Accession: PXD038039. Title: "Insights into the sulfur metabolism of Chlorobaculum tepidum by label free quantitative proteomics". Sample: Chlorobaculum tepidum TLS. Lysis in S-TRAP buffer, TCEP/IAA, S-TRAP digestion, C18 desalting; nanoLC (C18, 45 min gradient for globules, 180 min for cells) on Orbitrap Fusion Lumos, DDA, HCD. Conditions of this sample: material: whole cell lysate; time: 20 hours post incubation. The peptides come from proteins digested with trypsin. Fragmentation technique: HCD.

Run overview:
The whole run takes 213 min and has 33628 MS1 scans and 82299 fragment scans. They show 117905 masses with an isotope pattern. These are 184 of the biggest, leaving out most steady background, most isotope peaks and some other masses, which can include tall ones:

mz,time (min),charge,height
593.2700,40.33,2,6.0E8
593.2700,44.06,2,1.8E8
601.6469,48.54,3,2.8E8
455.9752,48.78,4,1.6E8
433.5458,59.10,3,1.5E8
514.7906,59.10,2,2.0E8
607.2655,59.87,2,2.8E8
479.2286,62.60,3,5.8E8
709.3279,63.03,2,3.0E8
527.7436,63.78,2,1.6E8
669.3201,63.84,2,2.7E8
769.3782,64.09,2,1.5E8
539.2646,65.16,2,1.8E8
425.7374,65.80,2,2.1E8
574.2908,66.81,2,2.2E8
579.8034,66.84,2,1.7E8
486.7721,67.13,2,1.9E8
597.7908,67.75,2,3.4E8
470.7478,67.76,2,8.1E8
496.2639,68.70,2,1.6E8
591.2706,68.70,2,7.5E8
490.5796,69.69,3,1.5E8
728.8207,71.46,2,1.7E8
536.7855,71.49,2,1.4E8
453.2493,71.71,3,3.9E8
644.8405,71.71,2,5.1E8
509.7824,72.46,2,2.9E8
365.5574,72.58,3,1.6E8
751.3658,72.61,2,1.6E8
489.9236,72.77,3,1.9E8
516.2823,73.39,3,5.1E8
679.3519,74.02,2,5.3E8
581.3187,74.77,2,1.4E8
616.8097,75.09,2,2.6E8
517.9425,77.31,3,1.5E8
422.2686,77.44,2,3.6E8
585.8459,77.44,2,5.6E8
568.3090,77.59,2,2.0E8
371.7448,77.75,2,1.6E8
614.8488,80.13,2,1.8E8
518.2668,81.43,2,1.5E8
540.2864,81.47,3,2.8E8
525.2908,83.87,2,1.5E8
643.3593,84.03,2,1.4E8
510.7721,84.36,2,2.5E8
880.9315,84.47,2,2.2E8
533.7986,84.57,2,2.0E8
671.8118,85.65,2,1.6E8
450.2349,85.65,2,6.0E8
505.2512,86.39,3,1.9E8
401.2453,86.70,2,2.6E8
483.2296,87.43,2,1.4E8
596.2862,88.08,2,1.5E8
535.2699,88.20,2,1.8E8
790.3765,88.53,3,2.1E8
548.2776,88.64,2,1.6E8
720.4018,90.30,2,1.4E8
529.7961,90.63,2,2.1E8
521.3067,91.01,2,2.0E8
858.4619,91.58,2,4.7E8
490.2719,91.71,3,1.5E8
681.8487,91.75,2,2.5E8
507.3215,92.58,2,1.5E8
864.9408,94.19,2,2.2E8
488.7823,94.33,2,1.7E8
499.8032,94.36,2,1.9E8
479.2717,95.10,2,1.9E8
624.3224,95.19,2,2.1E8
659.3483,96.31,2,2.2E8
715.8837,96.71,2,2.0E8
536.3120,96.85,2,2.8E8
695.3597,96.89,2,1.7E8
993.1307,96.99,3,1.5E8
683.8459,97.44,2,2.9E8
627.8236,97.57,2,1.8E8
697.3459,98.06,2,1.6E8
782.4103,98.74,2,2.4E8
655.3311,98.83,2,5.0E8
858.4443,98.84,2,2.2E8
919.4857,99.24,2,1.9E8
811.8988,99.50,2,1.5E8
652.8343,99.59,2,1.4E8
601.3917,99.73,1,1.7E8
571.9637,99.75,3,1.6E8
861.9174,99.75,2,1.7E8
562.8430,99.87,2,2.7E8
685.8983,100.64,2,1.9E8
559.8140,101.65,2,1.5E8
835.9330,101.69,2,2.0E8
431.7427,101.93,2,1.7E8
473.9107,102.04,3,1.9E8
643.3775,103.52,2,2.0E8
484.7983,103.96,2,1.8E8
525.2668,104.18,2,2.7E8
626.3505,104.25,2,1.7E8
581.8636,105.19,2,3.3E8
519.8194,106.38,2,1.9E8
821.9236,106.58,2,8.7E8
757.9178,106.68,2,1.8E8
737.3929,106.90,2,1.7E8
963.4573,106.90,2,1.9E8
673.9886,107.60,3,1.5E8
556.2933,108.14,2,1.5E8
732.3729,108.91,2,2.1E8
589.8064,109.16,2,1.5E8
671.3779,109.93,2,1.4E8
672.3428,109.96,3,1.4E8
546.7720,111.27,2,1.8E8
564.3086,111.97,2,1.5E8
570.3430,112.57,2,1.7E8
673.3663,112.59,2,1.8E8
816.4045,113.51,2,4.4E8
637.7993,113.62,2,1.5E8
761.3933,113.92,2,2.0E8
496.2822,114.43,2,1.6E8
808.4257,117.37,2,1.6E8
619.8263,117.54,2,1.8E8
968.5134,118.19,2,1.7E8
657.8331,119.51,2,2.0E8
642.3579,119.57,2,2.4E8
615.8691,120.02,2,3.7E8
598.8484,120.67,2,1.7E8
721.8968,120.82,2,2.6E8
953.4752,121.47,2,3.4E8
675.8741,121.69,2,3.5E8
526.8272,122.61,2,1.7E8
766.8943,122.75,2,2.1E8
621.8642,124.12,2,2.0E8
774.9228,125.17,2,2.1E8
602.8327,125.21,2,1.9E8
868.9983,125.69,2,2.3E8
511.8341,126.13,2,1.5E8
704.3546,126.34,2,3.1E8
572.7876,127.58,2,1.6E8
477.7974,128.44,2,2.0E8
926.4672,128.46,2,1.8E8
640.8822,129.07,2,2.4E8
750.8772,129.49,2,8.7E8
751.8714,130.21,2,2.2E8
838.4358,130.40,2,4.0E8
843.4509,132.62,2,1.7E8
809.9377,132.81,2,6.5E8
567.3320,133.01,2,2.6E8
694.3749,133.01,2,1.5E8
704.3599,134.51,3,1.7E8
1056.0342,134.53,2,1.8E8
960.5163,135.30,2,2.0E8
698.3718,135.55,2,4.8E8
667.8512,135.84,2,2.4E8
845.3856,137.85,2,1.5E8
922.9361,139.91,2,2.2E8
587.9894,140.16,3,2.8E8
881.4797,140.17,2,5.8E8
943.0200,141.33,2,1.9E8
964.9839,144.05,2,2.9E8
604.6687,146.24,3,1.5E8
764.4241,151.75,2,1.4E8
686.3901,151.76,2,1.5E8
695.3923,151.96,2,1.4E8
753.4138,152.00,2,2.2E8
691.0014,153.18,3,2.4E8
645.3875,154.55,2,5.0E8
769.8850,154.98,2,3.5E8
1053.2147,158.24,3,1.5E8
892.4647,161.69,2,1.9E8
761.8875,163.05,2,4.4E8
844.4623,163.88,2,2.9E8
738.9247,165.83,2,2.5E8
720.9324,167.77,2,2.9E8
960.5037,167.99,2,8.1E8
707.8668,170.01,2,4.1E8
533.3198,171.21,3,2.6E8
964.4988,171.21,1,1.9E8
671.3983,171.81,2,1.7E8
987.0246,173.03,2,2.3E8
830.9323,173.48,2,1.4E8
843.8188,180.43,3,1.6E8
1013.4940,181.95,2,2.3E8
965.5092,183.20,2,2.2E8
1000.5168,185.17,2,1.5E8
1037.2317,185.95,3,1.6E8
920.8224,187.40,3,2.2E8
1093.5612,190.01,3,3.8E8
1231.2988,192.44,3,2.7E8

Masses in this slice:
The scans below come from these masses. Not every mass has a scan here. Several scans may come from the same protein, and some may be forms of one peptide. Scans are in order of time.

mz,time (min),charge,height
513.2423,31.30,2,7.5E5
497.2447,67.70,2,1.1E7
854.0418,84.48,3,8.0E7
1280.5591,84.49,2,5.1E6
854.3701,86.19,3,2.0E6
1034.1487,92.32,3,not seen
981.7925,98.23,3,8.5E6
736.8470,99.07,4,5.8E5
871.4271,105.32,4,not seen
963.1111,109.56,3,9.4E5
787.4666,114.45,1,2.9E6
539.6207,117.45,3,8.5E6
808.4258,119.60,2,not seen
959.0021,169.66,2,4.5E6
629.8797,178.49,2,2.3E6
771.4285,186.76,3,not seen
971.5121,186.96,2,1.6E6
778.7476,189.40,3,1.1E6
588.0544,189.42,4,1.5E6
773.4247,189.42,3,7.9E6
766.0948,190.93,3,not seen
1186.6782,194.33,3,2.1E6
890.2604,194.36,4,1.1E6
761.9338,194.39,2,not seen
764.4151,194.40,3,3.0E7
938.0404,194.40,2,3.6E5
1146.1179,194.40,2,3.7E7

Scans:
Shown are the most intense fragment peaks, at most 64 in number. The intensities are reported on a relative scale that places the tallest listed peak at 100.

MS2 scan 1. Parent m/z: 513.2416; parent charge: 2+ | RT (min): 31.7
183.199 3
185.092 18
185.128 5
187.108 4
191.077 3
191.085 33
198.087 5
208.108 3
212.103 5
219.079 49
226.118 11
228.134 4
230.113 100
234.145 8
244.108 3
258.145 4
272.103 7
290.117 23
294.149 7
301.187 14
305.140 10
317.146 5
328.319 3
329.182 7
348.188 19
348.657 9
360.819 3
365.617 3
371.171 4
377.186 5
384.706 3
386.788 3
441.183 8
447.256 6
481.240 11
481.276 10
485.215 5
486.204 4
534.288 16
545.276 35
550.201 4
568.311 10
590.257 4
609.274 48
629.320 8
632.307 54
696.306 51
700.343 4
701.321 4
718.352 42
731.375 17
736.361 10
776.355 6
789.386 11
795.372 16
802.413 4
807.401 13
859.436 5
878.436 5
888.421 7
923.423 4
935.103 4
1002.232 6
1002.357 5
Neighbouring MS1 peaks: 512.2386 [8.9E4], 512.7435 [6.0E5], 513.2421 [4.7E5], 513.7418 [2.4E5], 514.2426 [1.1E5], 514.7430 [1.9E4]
Possible sequences:
1. M[Oxidation]AAW[Oxidation]SVNSK | 90%
From: Isocitrate dehydrogenase [NADP] (icd, Q8KFH5)
Peaks accounted for:
ion	m/z
b2	219.079
y6-H2O	718.352
a2	191.085
b3	290.117
y3	348.188
y5	534.288
y7	807.401
b3-CH4SO	226.118
y7-H2O	789.386
p-CH4SO^2	481.240
y6	736.361
y2	234.145
b3-H2O	272.103
y4	447.256
y8	878.436

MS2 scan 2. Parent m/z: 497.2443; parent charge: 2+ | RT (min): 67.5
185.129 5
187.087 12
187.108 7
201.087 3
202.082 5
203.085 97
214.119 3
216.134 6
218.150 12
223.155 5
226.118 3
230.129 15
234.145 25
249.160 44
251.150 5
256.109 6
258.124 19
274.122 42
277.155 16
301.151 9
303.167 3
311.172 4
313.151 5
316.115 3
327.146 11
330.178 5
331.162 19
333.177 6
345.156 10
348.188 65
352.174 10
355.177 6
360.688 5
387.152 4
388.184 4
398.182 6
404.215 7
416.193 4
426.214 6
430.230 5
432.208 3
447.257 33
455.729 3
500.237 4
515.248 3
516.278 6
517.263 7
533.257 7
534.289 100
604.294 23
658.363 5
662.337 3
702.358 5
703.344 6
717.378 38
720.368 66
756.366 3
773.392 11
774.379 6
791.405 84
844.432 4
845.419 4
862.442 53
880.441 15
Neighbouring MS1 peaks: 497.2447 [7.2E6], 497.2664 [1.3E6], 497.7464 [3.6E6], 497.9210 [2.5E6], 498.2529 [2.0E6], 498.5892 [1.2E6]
Compared with scan 1, the neutral mass is about 31.99 Da lighter. Recurring here: that scan's y2, y3, y4 and y5.
Possible sequences:
1. MAAWSVNSK | 99%
From: Isocitrate dehydrogenase [NADP] (icd, Q8KFH5)
Peaks accounted for:
ion	m/z
y5	534.289
b2	203.085
y7	791.405
y6	720.368
y3	348.188
y8	862.442
b3	274.122
y4	447.257
y2	234.145
int AW	258.124
y3-NH3	331.162
int AW-CO	230.129
int AWS-H2O	327.146
y7-H2O	773.392
y6-NH3^2	352.174
int AWS	345.156
int SVN	301.151
y5-NH3	517.263
int SV	187.108
y5-H2O	516.278
y6-NH3	703.344
y2-H2O	216.134
b3-H2O	256.109
y7-NH3	774.379
y3-H2O	330.178
y6-H2O	702.358
y6^2	360.688
y4-NH3	430.230
int NS	202.082
y8-NH3	845.419
int SVNS	388.184
int AAWS	416.193
y8-H2O	844.432
int VN	214.119
Likely interfering peptide: IYLAEADAK, charge 2, m/z 497.27; its peaks: y2 218.150, b2 277.155, y3 333.177, y4 404.215, y5 533.257, y6 604.294, y7 717.378, y8 880.441

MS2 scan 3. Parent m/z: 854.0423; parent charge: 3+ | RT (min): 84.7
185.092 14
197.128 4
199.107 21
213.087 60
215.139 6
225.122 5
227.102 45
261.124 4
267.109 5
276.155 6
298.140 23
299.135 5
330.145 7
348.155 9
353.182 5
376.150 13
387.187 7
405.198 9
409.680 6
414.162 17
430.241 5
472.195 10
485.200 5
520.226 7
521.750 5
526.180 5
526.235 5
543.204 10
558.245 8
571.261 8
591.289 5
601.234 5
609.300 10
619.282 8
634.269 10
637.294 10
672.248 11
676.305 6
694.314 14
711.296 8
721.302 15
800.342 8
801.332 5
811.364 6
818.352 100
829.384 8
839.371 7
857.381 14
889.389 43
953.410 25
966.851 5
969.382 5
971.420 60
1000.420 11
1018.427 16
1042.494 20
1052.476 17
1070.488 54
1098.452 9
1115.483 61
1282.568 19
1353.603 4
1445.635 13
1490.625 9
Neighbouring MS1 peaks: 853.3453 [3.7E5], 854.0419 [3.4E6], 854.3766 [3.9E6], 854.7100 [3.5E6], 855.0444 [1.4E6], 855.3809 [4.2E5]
Possible sequences:
1. ELQEHGYNVPDYPEAPSNDEEK | 99%
From: Isocitrate dehydrogenase [NADP] (icd, Q8KFH5)
Peaks accounted for:
ion	m/z
y7	818.352
y10	1115.483
int PD	213.087
b8	971.420
b9	1070.488
int PE	227.102
y8	889.389
b8-H2O	953.410
int PEA	298.140
int PE-CO	199.107
a9	1042.494
b11	1282.568
int PSND	414.162
b9-H2O	1052.476
y9	1018.427
y6	721.302
b7	857.381
int PS	185.092
b6	694.314
int PDY	376.150
b12	1445.635
int PSNDEE	672.248
y9-H2O	1000.420
int PSNDE	543.204
a5	609.300
int HGYN	472.195
y5	634.269
b5	637.294
y13	1490.625
y10-NH3	1098.452
y3	405.198
y10^2	558.245
b5-H2O	619.282
a7	829.384
y7-H2O	800.342
y4	520.226
b7-H2O	839.371
y3-H2O	387.187
y2	276.155
a2	215.139
y7^2	409.680
b6-H2O	676.305
int PSN	299.135
b3-H2O	353.182
y7-NH3	801.332
b2-H2O	225.122
int EH	267.109
int VP	197.128
int YP	261.124

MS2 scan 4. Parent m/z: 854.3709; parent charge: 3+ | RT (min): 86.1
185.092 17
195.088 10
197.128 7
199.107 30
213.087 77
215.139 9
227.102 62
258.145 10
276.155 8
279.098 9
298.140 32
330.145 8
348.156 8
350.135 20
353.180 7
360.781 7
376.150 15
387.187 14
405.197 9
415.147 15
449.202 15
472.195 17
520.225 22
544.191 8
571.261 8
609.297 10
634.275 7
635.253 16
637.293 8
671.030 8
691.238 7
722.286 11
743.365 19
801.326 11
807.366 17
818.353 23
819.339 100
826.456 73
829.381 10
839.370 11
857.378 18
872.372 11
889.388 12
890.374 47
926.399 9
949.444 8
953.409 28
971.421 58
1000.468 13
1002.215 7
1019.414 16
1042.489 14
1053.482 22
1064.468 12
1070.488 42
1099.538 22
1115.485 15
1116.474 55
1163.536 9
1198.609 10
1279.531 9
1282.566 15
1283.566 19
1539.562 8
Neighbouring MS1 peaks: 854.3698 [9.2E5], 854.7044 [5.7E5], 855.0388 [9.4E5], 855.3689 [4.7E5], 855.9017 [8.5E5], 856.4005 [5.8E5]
Against scan 3, the neutral mass is about 0.99 Da heavier. Shared peaks include scan 3's b5, b7, b8, b9, b11, y2, y3 and y4. Shifted by that mass: scan 3's y5 to 635.253, y6 to 722.286, y7 to 819.339, y8 to 890.374, y9 to 1019.414.
Possible sequences:
1. ELQEHGYNVPDYPEAPSN[Deamidated]DEEK | 98%
From: Isocitrate dehydrogenase [NADP] (icd, Q8KFH5)
Peaks accounted for:
ion	m/z
y7	819.339
int PD	213.087
int PE	227.102
b8	971.421
y10	1116.474
y8	890.374
b9	1070.488
int PEA	298.140
int PE-CO	199.107
b8-H2O	953.409
y4	520.225
b11 iso1	1283.566
b7	857.378
int PS	185.092
int HGYN	472.195
y9	1019.414
y5	635.253
int PDY	376.150
b11	1282.566
int PSN[Deamidated]D	415.147
y3-H2O	387.187
a9	1042.489
y7-H2O	801.326
y6	722.286
b7-H2O	839.370
int HG	195.088
a5	609.297
a7	829.381
y2-H2O	258.145
int DY	279.098
y3	405.197
y11	1279.531
a2	215.139
int PSN[Deamidated]DE	544.191
y2	276.155
b5	637.293
b3-H2O	353.180
int VP	197.128

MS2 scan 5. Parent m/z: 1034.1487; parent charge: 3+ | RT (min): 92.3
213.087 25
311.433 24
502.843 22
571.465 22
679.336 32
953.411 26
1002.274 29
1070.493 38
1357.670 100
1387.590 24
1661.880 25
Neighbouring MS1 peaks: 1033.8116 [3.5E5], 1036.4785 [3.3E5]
Possible sequences:
1. ELQEHGYNVPDYPEAPSNDEEKAIQAR at M+1 | 60%
2. something else | 40%
From: Isocitrate dehydrogenase [NADP] (icd, Q8KFH5), if the peptide is right
Peaks accounted for:
ion	m/z
y12	1357.670
b9	1070.493
y12^2	679.336
b8-H2O	953.411
int PD	213.087

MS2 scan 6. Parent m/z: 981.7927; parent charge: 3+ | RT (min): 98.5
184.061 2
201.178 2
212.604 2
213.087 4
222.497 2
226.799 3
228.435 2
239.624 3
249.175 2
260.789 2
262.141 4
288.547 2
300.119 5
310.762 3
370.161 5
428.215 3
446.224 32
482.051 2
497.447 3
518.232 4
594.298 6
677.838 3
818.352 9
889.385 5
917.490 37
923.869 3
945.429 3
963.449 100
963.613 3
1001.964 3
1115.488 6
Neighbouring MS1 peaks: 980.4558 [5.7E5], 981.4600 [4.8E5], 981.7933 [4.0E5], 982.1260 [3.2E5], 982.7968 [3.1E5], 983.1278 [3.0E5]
Compared with scan 3, this peptide measures about 383.25 Da heavier. The peaks in common include scan 3's y7, y8 and y10.
Possible sequences:
1. AAIKELQEHGYNVPDYPEAPSNDEEK | 60%
2. something else | 40%
From: Isocitrate dehydrogenase [NADP] (icd, Q8KFH5), if the peptide is right
Peaks accounted for:
ion	m/z
y7	818.352
y10	1115.488
y8	889.385
b12^2	677.838

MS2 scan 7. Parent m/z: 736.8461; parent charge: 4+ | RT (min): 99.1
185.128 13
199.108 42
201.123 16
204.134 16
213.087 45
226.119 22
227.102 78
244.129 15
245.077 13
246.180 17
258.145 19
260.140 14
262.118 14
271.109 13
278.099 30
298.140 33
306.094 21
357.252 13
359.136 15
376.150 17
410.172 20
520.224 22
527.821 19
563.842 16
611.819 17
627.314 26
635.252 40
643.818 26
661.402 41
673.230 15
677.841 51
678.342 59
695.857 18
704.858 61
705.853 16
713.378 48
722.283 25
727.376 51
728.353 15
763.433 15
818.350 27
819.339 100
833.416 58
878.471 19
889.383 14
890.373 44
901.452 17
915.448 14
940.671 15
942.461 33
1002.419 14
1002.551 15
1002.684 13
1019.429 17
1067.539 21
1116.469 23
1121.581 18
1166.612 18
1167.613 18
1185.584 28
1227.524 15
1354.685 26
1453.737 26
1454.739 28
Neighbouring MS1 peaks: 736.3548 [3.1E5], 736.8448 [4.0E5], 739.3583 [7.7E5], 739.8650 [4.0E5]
Relative to scan 4, the neutral mass is about 383.26 Da heavier. The peaks in common include scan 4's y4, y5, y6, y7, y8 and y10. Shifted by that mass: scan 4's b8 to 1354.685 (b12 here), b9 to 1453.737 (b13 here).
Possible sequences:
1. AAIKELQEHGYNVPDYPEAPSN[Deamidated]DEEK | 90%
From: Isocitrate dehydrogenase [NADP] (icd, Q8KFH5)
Peaks accounted for:
ion	m/z
y7	819.339
b12^2 iso1	678.342
b15^2	833.416
b13^2	727.376
b12^2	677.841
y8	890.373
y5	635.252
int PEA	298.140
b13 iso1	1454.739
b12	1354.685
b13	1453.737
y6	722.283
y10	1116.469
y4	520.224
y7^2	410.172
y2-H2O	258.145
int PDY	376.150
b11-H2O^2	611.819
int PSN[Deamidated]DEE	673.230

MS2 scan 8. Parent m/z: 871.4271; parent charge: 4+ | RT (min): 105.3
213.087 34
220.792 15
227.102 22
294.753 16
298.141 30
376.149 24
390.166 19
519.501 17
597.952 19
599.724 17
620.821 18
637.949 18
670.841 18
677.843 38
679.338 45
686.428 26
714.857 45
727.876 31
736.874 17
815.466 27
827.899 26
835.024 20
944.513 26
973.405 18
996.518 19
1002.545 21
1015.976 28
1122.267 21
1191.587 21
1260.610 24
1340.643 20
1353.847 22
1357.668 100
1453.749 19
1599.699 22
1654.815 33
Against scan 7, the neutral mass is about 538.32 Da heavier. The peaks in common include that scan's b12^2 and b13. Shifted by that mass, divided by the ion's charge: that scan's y6 to 1260.610 (y11 here), y7 to 1357.668 (y12 here), y7^2 to 679.338 (y12^2 here), y10 to 1654.815 (y15 here).
Possible sequences:
1. AAIKELQEHGYNVPDYPEAPSNDEEKAIQAR | 90%
From: Isocitrate dehydrogenase [NADP] (icd, Q8KFH5)
Peaks accounted for:
ion	m/z
y12	1357.668
y13^2	714.857
y12^2	679.338
b12^2	677.843
int PD	213.087
y15	1654.815
int PEA	298.141
y7	815.466
y6	686.428
y8	944.513
y15^2	827.899
y11	1260.610
int PDY	376.149
int PE	227.102
b9-H2O	1002.545
y12-NH3	1340.643
b13	1453.749
int YPE	390.166
b11^2	620.821

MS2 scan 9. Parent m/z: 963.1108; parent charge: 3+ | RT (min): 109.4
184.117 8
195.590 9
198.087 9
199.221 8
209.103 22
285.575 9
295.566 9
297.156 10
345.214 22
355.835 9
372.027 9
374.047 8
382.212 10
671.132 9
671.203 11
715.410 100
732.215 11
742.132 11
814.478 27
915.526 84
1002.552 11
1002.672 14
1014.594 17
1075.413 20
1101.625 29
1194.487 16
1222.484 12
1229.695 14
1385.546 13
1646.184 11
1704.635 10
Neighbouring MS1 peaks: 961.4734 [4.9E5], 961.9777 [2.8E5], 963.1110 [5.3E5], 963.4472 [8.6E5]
Possible sequences:
1. AHVSYM[Oxidation]TD[Dehydrated]GDFYGSEQSVTVPAATTVR | 10%
2. AHVSYM[Oxidation]TDGD[Dehydrated]FYGSEQSVTVPAATTVR | 10%
3. AHVSYM[Oxidation]T[Dehydrated]DGDFYGSEQSVTVPAATTVR | 10%
4. AHVS[Dehydrated]YM[Oxidation]TDGDFYGSEQSVTVPAATTVR | 5%
5. something else | 65%
Same sequence; the site is what is uncertain.
From: Isocitrate dehydrogenase [NADP] (icd, Q8KFH5), if the peptide is right
Peaks accounted for (best match):
ion	m/z
y7	715.410
y9	915.526
y11	1101.625
y8	814.478
b2	209.103
b10	1075.413
y10	1014.594
a11	1194.487
y12	1229.695
b12	1385.546
b11	1222.484

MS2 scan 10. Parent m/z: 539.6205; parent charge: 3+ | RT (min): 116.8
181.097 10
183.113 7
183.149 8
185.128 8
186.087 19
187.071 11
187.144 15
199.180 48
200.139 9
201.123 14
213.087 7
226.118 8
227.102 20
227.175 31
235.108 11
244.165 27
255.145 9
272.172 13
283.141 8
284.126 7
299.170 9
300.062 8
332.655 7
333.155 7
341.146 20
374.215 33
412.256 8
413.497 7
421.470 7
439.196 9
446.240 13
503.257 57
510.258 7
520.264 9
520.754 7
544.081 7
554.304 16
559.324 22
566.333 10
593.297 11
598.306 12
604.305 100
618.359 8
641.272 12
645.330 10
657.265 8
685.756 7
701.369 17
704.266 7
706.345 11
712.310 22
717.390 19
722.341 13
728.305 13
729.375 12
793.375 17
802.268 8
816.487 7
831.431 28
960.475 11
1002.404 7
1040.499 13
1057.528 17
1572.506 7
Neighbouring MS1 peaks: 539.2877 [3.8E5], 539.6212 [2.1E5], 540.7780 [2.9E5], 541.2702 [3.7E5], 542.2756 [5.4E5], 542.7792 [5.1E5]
Possible sequences:
1. IIANFPENLTEAQR at M+1 | 99%
From: Isocitrate dehydrogenase [NADP] (icd, Q8KFH5)
Peaks accounted for:
ion	m/z
y5	604.305
y4	503.257
a2	199.180
y3	374.215
b2	227.175
y7	831.431
b5	559.324
int PEN	341.146
int PE	227.102
y6	717.390
int AN	186.087
y9	1057.528
y9-NH3	1040.499
int IANF	446.240
y8	960.475
y9-H2O^2	520.264
int IAN	299.170
int IA	185.128
b4	412.256
int ANF	333.155
y9-NH3^2	520.754

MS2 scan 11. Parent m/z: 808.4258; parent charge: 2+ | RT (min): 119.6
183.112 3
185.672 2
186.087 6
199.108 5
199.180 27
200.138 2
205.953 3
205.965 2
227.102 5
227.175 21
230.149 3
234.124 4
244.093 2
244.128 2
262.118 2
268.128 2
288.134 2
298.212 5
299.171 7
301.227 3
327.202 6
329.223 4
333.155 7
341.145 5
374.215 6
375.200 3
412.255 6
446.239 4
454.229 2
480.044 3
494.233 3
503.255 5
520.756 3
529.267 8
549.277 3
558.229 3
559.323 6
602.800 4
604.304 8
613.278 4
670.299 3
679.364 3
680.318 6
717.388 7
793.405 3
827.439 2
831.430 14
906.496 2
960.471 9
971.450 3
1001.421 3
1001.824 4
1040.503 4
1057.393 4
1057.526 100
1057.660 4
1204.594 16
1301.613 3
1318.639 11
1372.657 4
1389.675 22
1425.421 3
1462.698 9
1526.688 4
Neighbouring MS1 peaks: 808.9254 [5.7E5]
Possible sequences:
1. IIANFPENLTEAQR | 99%
From: Isocitrate dehydrogenase [NADP] (icd, Q8KFH5)
Peaks accounted for:
ion	m/z
y9	1057.526
a2	199.180
y12	1389.675
b2	227.175
y10	1204.594
y7	831.430
y11	1318.639
y8	960.471
y5	604.304
y9^2	529.267
int IAN	299.171
y6	717.388
int ANF	333.155
int AN	186.087
b5	559.323
b4	412.255
y3	374.215
b3	298.212
int PEN	341.145
int PE-CO	199.108
int PE	227.102
y4	503.255
int NF-CO	234.124
y12-NH3	1372.657
int IANF	446.239
y9-NH3	1040.503
y10^2	602.800
y9-NH3^2	520.756
y11-NH3	1301.613
int PENL	454.229
int NF	262.118
int EN	244.093

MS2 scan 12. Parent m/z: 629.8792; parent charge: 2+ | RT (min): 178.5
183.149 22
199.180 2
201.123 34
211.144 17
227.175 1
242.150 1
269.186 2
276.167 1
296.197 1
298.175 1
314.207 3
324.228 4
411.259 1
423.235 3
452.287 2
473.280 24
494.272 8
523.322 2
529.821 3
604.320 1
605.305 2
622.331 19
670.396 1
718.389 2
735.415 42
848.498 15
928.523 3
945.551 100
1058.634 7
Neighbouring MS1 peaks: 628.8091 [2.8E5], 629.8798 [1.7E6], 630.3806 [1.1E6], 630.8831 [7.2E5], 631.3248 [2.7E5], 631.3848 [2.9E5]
Possible sequences:
1. SLLPIIQAFTR | 99%
From: Isocitrate dehydrogenase [NADP] (icd, Q8KFH5)
Peaks accounted for:
ion	m/z
y8	945.551
y6	735.415
b2	201.123
y8^2	473.280
int LP-CO	183.149
y5	622.331
int LP	211.144
y7	848.498
y4	494.272
y9	1058.634
int LLP	324.228
y3	423.235
b3	314.207
y8-NH3	928.523
y9^2	529.821
int PIIQ	452.287
y5-NH3	605.305
int LL-CO	199.180
y6-NH3	718.389
int PIIQA	523.322
b4	411.259
y5-H2O	604.320
int IQ	242.150
int PIIQAF	670.396
int LL	227.175
y2	276.167
b3-H2O	296.197

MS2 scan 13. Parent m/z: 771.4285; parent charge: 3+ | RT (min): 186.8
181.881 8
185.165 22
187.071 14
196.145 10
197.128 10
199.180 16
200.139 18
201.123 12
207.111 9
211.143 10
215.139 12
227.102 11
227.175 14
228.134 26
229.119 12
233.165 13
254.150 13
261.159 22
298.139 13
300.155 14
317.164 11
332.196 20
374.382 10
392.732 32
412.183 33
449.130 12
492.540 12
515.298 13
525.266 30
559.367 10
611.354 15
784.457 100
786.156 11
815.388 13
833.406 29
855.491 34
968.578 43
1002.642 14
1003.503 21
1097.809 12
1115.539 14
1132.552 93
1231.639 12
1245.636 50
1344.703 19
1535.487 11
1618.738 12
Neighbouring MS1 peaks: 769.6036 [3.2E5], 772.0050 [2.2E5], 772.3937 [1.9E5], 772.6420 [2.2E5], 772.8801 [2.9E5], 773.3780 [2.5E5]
Possible sequences: not identified

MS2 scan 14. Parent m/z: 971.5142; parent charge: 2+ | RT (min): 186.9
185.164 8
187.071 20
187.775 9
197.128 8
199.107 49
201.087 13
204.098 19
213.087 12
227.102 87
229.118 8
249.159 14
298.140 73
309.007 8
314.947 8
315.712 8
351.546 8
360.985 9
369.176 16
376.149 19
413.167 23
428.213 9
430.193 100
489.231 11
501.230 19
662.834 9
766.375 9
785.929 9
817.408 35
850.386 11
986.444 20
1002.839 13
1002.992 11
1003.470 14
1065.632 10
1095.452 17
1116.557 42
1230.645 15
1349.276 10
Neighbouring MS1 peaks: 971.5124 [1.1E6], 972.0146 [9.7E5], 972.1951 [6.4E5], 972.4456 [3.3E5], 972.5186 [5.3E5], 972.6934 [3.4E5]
Possible sequences:
1. IPDYLSQLGELVLAPEAN | 90%
From: Isocitrate dehydrogenase [NADP] (icd, Q8KFH5)
Peaks accounted for:
ion	m/z
y4	430.193
int APE	298.140
b10	1116.557
b7	817.408
y4-NH3	413.167
y2-NH3	187.071
y5	501.230
y2	204.098
int PDY	376.149
int APEA	369.176
b4	489.231
int QLGE	428.213

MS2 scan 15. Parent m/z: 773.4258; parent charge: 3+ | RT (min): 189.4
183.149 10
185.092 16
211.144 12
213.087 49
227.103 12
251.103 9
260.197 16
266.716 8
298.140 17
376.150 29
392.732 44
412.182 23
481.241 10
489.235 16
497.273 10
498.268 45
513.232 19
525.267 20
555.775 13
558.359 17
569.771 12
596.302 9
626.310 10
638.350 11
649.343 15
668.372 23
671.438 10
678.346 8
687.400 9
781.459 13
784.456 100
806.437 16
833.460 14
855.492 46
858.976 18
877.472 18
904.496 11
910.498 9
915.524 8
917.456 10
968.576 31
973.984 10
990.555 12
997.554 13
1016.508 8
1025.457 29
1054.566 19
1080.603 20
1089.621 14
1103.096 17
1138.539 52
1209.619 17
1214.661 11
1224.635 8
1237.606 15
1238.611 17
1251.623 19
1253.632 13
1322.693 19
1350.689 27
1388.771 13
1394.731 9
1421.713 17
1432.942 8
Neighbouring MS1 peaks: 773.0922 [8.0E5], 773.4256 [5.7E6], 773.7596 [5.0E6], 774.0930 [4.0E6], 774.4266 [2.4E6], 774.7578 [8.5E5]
Possible sequences:
1. IPDYLSQLGELVLAPEANIIK + a sodium ion in place of a proton (+21.982 Da) (site open) | 90%
From: Isocitrate dehydrogenase [NADP] (icd, Q8KFH5)
Peaks accounted for:
ion	m/z
y7	784.456
b10	1138.539
y8	855.492
y7^2	392.732
y9	968.576
int PDY	376.150
b12	1350.689
int PEAN	412.182
int PEANI	525.267
a12	1322.693
b11	1251.623
y19^2	1054.566
y16^2	858.976
int APE	298.140
y20^2	1103.096
y5	558.359
b4	489.235
y2	260.197
y13	1388.771
b2	211.144
int PEANII	638.350
a2	183.149
y6	687.400
y17^2	915.524

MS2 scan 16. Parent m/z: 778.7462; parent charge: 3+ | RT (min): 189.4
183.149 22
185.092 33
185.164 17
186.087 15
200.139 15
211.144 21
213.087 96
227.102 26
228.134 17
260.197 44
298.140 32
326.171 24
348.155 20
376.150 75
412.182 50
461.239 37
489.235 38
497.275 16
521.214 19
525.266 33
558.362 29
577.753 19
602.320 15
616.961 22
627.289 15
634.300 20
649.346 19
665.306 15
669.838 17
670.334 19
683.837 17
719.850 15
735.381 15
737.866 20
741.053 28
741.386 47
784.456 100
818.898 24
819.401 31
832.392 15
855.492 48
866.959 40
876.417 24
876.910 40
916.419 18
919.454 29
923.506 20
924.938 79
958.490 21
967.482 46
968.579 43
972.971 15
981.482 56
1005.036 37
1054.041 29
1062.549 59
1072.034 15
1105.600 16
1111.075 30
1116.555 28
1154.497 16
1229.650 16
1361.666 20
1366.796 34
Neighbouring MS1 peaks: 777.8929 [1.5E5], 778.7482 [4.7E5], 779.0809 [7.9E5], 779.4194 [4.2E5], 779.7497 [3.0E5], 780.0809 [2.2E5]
Possible sequences: not identified

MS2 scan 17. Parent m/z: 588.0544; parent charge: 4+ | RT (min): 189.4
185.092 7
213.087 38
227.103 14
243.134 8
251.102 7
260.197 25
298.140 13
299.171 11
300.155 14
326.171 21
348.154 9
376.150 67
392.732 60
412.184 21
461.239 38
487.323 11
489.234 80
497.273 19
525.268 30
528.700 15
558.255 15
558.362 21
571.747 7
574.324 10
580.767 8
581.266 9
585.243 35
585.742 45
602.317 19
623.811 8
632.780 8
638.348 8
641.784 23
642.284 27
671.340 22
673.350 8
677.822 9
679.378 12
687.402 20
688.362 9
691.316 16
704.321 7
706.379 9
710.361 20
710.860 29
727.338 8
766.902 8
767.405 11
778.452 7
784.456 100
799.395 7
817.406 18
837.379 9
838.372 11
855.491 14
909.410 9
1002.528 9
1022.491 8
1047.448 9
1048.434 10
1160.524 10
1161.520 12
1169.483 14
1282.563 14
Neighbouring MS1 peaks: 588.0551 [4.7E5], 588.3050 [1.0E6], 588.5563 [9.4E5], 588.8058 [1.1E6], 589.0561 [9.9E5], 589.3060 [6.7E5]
Compared with scan 15, this peptide measures about 30.93 Da heavier. Recurring here: scan 15's b4, y2, y5, y6, y7, y7^2 and y8. Shifted by that mass: that scan's b11 to 1282.563.
Possible sequences:
1. IPDYLSQLGELVLAPEANIIK with an iron(III) ion in place of three protons (+52.911 Da); the site is not settled | 90%
From: Isocitrate dehydrogenase [NADP] (icd, Q8KFH5)
Peaks accounted for:
ion	m/z
y7	784.456
b4	489.234
int PDY	376.150
y7^2	392.732
a4	461.239
int PEANI	525.268
y13^2 iso1	710.860
y2	260.197
b6-H2O	671.340
int PEAN	412.184
y5	558.362
b3	326.171
y13^2	710.361
y6	687.402
b5	602.317
b7	817.406
y8	855.491
b11	1282.563
int APE	298.140
int QLG	299.171
y14^2 iso1	767.405
y4	487.323
a5	574.324
int PEANII	638.348
y14^2	766.902
b7-H2O	799.395
int PDYLSQ	704.321

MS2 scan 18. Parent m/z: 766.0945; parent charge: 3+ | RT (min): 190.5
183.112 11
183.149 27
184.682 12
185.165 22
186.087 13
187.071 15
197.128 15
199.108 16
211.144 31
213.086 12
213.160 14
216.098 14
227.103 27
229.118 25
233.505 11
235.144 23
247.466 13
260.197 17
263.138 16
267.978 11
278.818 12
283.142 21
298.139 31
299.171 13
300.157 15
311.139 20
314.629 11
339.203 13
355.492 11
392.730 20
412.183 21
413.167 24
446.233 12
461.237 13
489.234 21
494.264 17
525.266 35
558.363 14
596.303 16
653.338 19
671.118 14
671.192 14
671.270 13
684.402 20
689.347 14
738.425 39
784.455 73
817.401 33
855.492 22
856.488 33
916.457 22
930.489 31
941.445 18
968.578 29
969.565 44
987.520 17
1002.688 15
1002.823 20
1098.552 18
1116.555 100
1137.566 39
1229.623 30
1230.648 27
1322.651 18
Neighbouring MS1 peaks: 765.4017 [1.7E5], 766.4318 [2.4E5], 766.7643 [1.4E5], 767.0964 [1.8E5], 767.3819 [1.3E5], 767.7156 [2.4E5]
Compared with scan 15, the neutral mass is about 21.99 Da lighter. Recurring here: scan 15's b2, b4, y2, y5, y7, y7^2, y8 and y9. Moved by the same mass: scan 15's b10 to 1116.555, b11 to 1229.623.
Possible sequences:
1. IPDYLSQLGELVLAPEANIIK | 99%
From: Isocitrate dehydrogenase [NADP] (icd, Q8KFH5)
Peaks accounted for:
ion	m/z
b10	1116.555
y7	784.455
int PEANI	525.266
b7	817.401
int APE	298.139
b8	930.489
b2	211.144
b11	1229.623
y9	968.578
a2	183.149
y8	855.492
int PEAN	412.183
b4	489.234
y7^2	392.730
b10-H2O	1098.552
b9	987.520
y2	260.197
int LGE	300.157
b6	689.347
y5	558.363
int QLG	299.171
a4	461.237

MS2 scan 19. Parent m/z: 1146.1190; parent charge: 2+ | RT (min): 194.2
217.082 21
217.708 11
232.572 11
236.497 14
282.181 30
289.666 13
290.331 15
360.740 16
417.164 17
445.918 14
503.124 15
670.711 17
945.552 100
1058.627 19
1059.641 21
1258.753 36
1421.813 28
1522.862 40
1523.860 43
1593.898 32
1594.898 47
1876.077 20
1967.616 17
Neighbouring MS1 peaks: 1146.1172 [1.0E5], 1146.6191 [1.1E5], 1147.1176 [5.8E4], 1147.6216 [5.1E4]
Possible sequences:
1. TDEAPALATYSLLPIIQAFTR | 90%
From: Isocitrate dehydrogenase [NADP] (icd, Q8KFH5)
Peaks accounted for:
ion	m/z
y8	945.552
y14 iso1	1594.898
y13 iso1	1523.860
y13	1522.862
y11	1258.753
y14	1593.898
int PAL	282.181
y12	1421.813
b2	217.082
y9	1058.627
b4	417.164

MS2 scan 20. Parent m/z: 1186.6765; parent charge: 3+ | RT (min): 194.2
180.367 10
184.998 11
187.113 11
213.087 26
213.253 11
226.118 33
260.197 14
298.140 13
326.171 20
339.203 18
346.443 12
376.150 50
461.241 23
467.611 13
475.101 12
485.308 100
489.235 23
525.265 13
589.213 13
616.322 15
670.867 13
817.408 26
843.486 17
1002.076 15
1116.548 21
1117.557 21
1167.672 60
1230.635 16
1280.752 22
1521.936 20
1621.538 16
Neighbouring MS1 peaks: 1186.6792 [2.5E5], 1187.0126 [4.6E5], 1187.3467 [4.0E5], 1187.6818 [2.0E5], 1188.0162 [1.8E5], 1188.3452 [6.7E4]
Compared with scan 18, this peptide measures about 1261.75 Da heavier. The peaks in common include scan 18's b4, b7, b10 and y2.
Possible sequences:
1. IPDYLSQLGELVLAPEANIIKLPNISASIPQLK | 90%
From: Isocitrate dehydrogenase [NADP] (icd, Q8KFH5)
Peaks accounted for:
ion	m/z
y4	485.308
y11	1167.672
int PDY	376.150
int PQ	226.118
int PD	213.087
b7	817.408
b4	489.235
a4	461.241
y12	1280.752
b10 iso1	1117.557
b10	1116.548
b3	326.171
y14	1521.936
int IPQ	339.203
y8	843.486
y2	260.197
int APE	298.140
int PEANI	525.265

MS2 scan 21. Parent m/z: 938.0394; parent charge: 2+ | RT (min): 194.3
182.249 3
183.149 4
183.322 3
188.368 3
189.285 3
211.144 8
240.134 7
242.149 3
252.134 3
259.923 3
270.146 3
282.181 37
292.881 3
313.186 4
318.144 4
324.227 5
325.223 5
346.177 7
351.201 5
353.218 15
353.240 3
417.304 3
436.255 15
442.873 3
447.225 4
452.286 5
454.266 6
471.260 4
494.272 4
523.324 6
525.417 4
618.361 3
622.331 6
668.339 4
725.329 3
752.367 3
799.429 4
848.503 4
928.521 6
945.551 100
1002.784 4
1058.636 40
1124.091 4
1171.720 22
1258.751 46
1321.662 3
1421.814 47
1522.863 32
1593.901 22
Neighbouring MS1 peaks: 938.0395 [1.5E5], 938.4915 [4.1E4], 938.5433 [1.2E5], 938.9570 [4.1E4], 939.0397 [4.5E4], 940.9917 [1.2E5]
Against scan 19, this peptide measures about 416.16 Da lighter. The two peak together, so the shorter may have broken off the longer in the ion source. Recurring here: that scan's y8, y9, y11, y12, y13 and y14.
Possible sequences:
1. PALATYSLLPIIQAFTR | 99%
From: Isocitrate dehydrogenase [NADP] (icd, Q8KFH5)
Peaks accounted for:
ion	m/z
y8	945.551
y12	1421.814
y11	1258.751
y9	1058.636
b3	282.181
y13	1522.863
y10	1171.720
y14	1593.901
b5-H2O	436.255
b4	353.218
int LP	211.144
y8-NH3	928.521
y5	622.331
int PIIQA	523.324
b5	454.266
int PIIQ	452.286
a4	325.223
int LLP	324.227
y4	494.272
int LP-CO	183.149
b8-H2O	799.429
int IQA	313.186
y7	848.503
int IQ	242.149

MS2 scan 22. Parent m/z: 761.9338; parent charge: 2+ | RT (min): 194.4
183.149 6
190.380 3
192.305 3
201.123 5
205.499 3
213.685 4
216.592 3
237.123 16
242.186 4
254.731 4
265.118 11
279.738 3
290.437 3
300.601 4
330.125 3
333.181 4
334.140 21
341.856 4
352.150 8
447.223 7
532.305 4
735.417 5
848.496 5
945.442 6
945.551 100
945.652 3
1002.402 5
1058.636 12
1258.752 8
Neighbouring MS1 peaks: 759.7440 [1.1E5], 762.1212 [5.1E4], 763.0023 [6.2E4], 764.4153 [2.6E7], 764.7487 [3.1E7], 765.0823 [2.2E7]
Relative to scan 12, this peptide measures about 264.11 Da heavier. Recurring here: that scan's y6, y7, y8 and y9.
Possible sequences:
1. TYSLLPIIQAFTR | 99%
From: Isocitrate dehydrogenase [NADP] (icd, Q8KFH5)
Peaks accounted for:
ion	m/z
y8	945.551
b3-H2O	334.140
a2	237.123
y9	1058.636
b2	265.118
b3	352.150
y11	1258.752
b4-H2O	447.223
int SL	201.123
y6	735.417
y7	848.496

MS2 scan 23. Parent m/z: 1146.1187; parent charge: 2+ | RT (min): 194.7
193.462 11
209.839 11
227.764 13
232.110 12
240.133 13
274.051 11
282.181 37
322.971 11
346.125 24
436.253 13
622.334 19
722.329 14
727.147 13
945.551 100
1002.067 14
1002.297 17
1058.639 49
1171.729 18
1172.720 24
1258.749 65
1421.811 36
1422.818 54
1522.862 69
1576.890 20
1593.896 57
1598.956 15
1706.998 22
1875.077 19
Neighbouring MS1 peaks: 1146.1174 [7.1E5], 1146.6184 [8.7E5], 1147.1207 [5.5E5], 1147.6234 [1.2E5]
The same precursor as scan 19. Recurring here: that scan's y8, y9, y11, y12, y13 and y14.
Possible sequences:
1. TDEAPALATYSLLPIIQAFTR | 99%
From: Isocitrate dehydrogenase [NADP] (icd, Q8KFH5)
Peaks accounted for:
ion	m/z
y8	945.551
y13	1522.862
y11	1258.749
y14	1593.896
y12 iso1	1422.818
y9	1058.639
int PAL	282.181
y12	1421.811
b3	346.125
y15	1706.998
y14-NH3	1576.890
y17	1875.077
y5	622.334
y10	1171.729
int APA	240.133

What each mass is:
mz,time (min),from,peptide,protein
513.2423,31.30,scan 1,M[Oxidation]AAW[Oxidation]SVNSK,icd
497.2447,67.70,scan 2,MAAWSVNSK,icd
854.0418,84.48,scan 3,ELQEHGYNVPDYPEAPSNDEEK,icd
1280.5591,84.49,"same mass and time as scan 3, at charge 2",ELQEHGYNVPDYPEAPSNDEEK,icd
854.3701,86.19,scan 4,ELQEHGYNVPDYPEAPSN[Deamidated]DEEK,icd
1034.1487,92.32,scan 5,ELQEHGYNVPDYPEAPSNDEEKAIQAR at M+1 (uncertain),"icd, if the peptide is right"
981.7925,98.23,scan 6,AAIKELQEHGYNVPDYPEAPSNDEEK (uncertain),"icd, if the peptide is right"
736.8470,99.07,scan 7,AAIKELQEHGYNVPDYPEAPSN[Deamidated]DEEK,icd
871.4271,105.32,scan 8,AAIKELQEHGYNVPDYPEAPSNDEEKAIQAR,icd
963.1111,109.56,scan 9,AHVSYM[Oxidation]TD[Dehydrated]GDFYGSEQSVTVPAATTVR (only a guess),"icd, if the peptide is right"
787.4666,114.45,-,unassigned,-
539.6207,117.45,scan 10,IIANFPENLTEAQR at M+1,icd
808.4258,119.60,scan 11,IIANFPENLTEAQR,icd
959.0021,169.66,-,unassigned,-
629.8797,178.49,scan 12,SLLPIIQAFTR,icd
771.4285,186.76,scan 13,unassigned,-
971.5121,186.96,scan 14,IPDYLSQLGELVLAPEAN,icd
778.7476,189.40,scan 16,unassigned,-
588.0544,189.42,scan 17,"IPDYLSQLGELVLAPEANIIK and an iron(III) ion in place of three protons (+52.911 Da), position not fixed by the fragments",icd
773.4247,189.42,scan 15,"IPDYLSQLGELVLAPEANIIK and a sodium ion in place of a proton (+21.982 Da), position not fixed by the fragments",icd
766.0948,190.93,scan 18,IPDYLSQLGELVLAPEANIIK,icd
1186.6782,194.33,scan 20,IPDYLSQLGELVLAPEANIIKLPNISASIPQLK,icd
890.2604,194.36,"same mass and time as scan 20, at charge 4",IPDYLSQLGELVLAPEANIIKLPNISASIPQLK,icd
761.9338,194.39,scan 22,TYSLLPIIQAFTR,icd
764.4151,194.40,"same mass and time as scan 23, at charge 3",TDEAPALATYSLLPIIQAFTR,icd
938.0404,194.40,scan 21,PALATYSLLPIIQAFTR,icd
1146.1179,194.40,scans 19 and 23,TDEAPALATYSLLPIIQAFTR,icd

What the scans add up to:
- Scans 1, 2, 3, 4, 7, 8, 10, 11, 12, 14, 15, 17, 18, 19, 20, 21, 22 and 23: 12 peptides of Isocitrate dehydrogenase [NADP] (icd, Q8KFH5). These scans cover residues 12-32, 49-126 and 163-171 of its 741 residues. Scans 5, 6 and 9 may belong here too.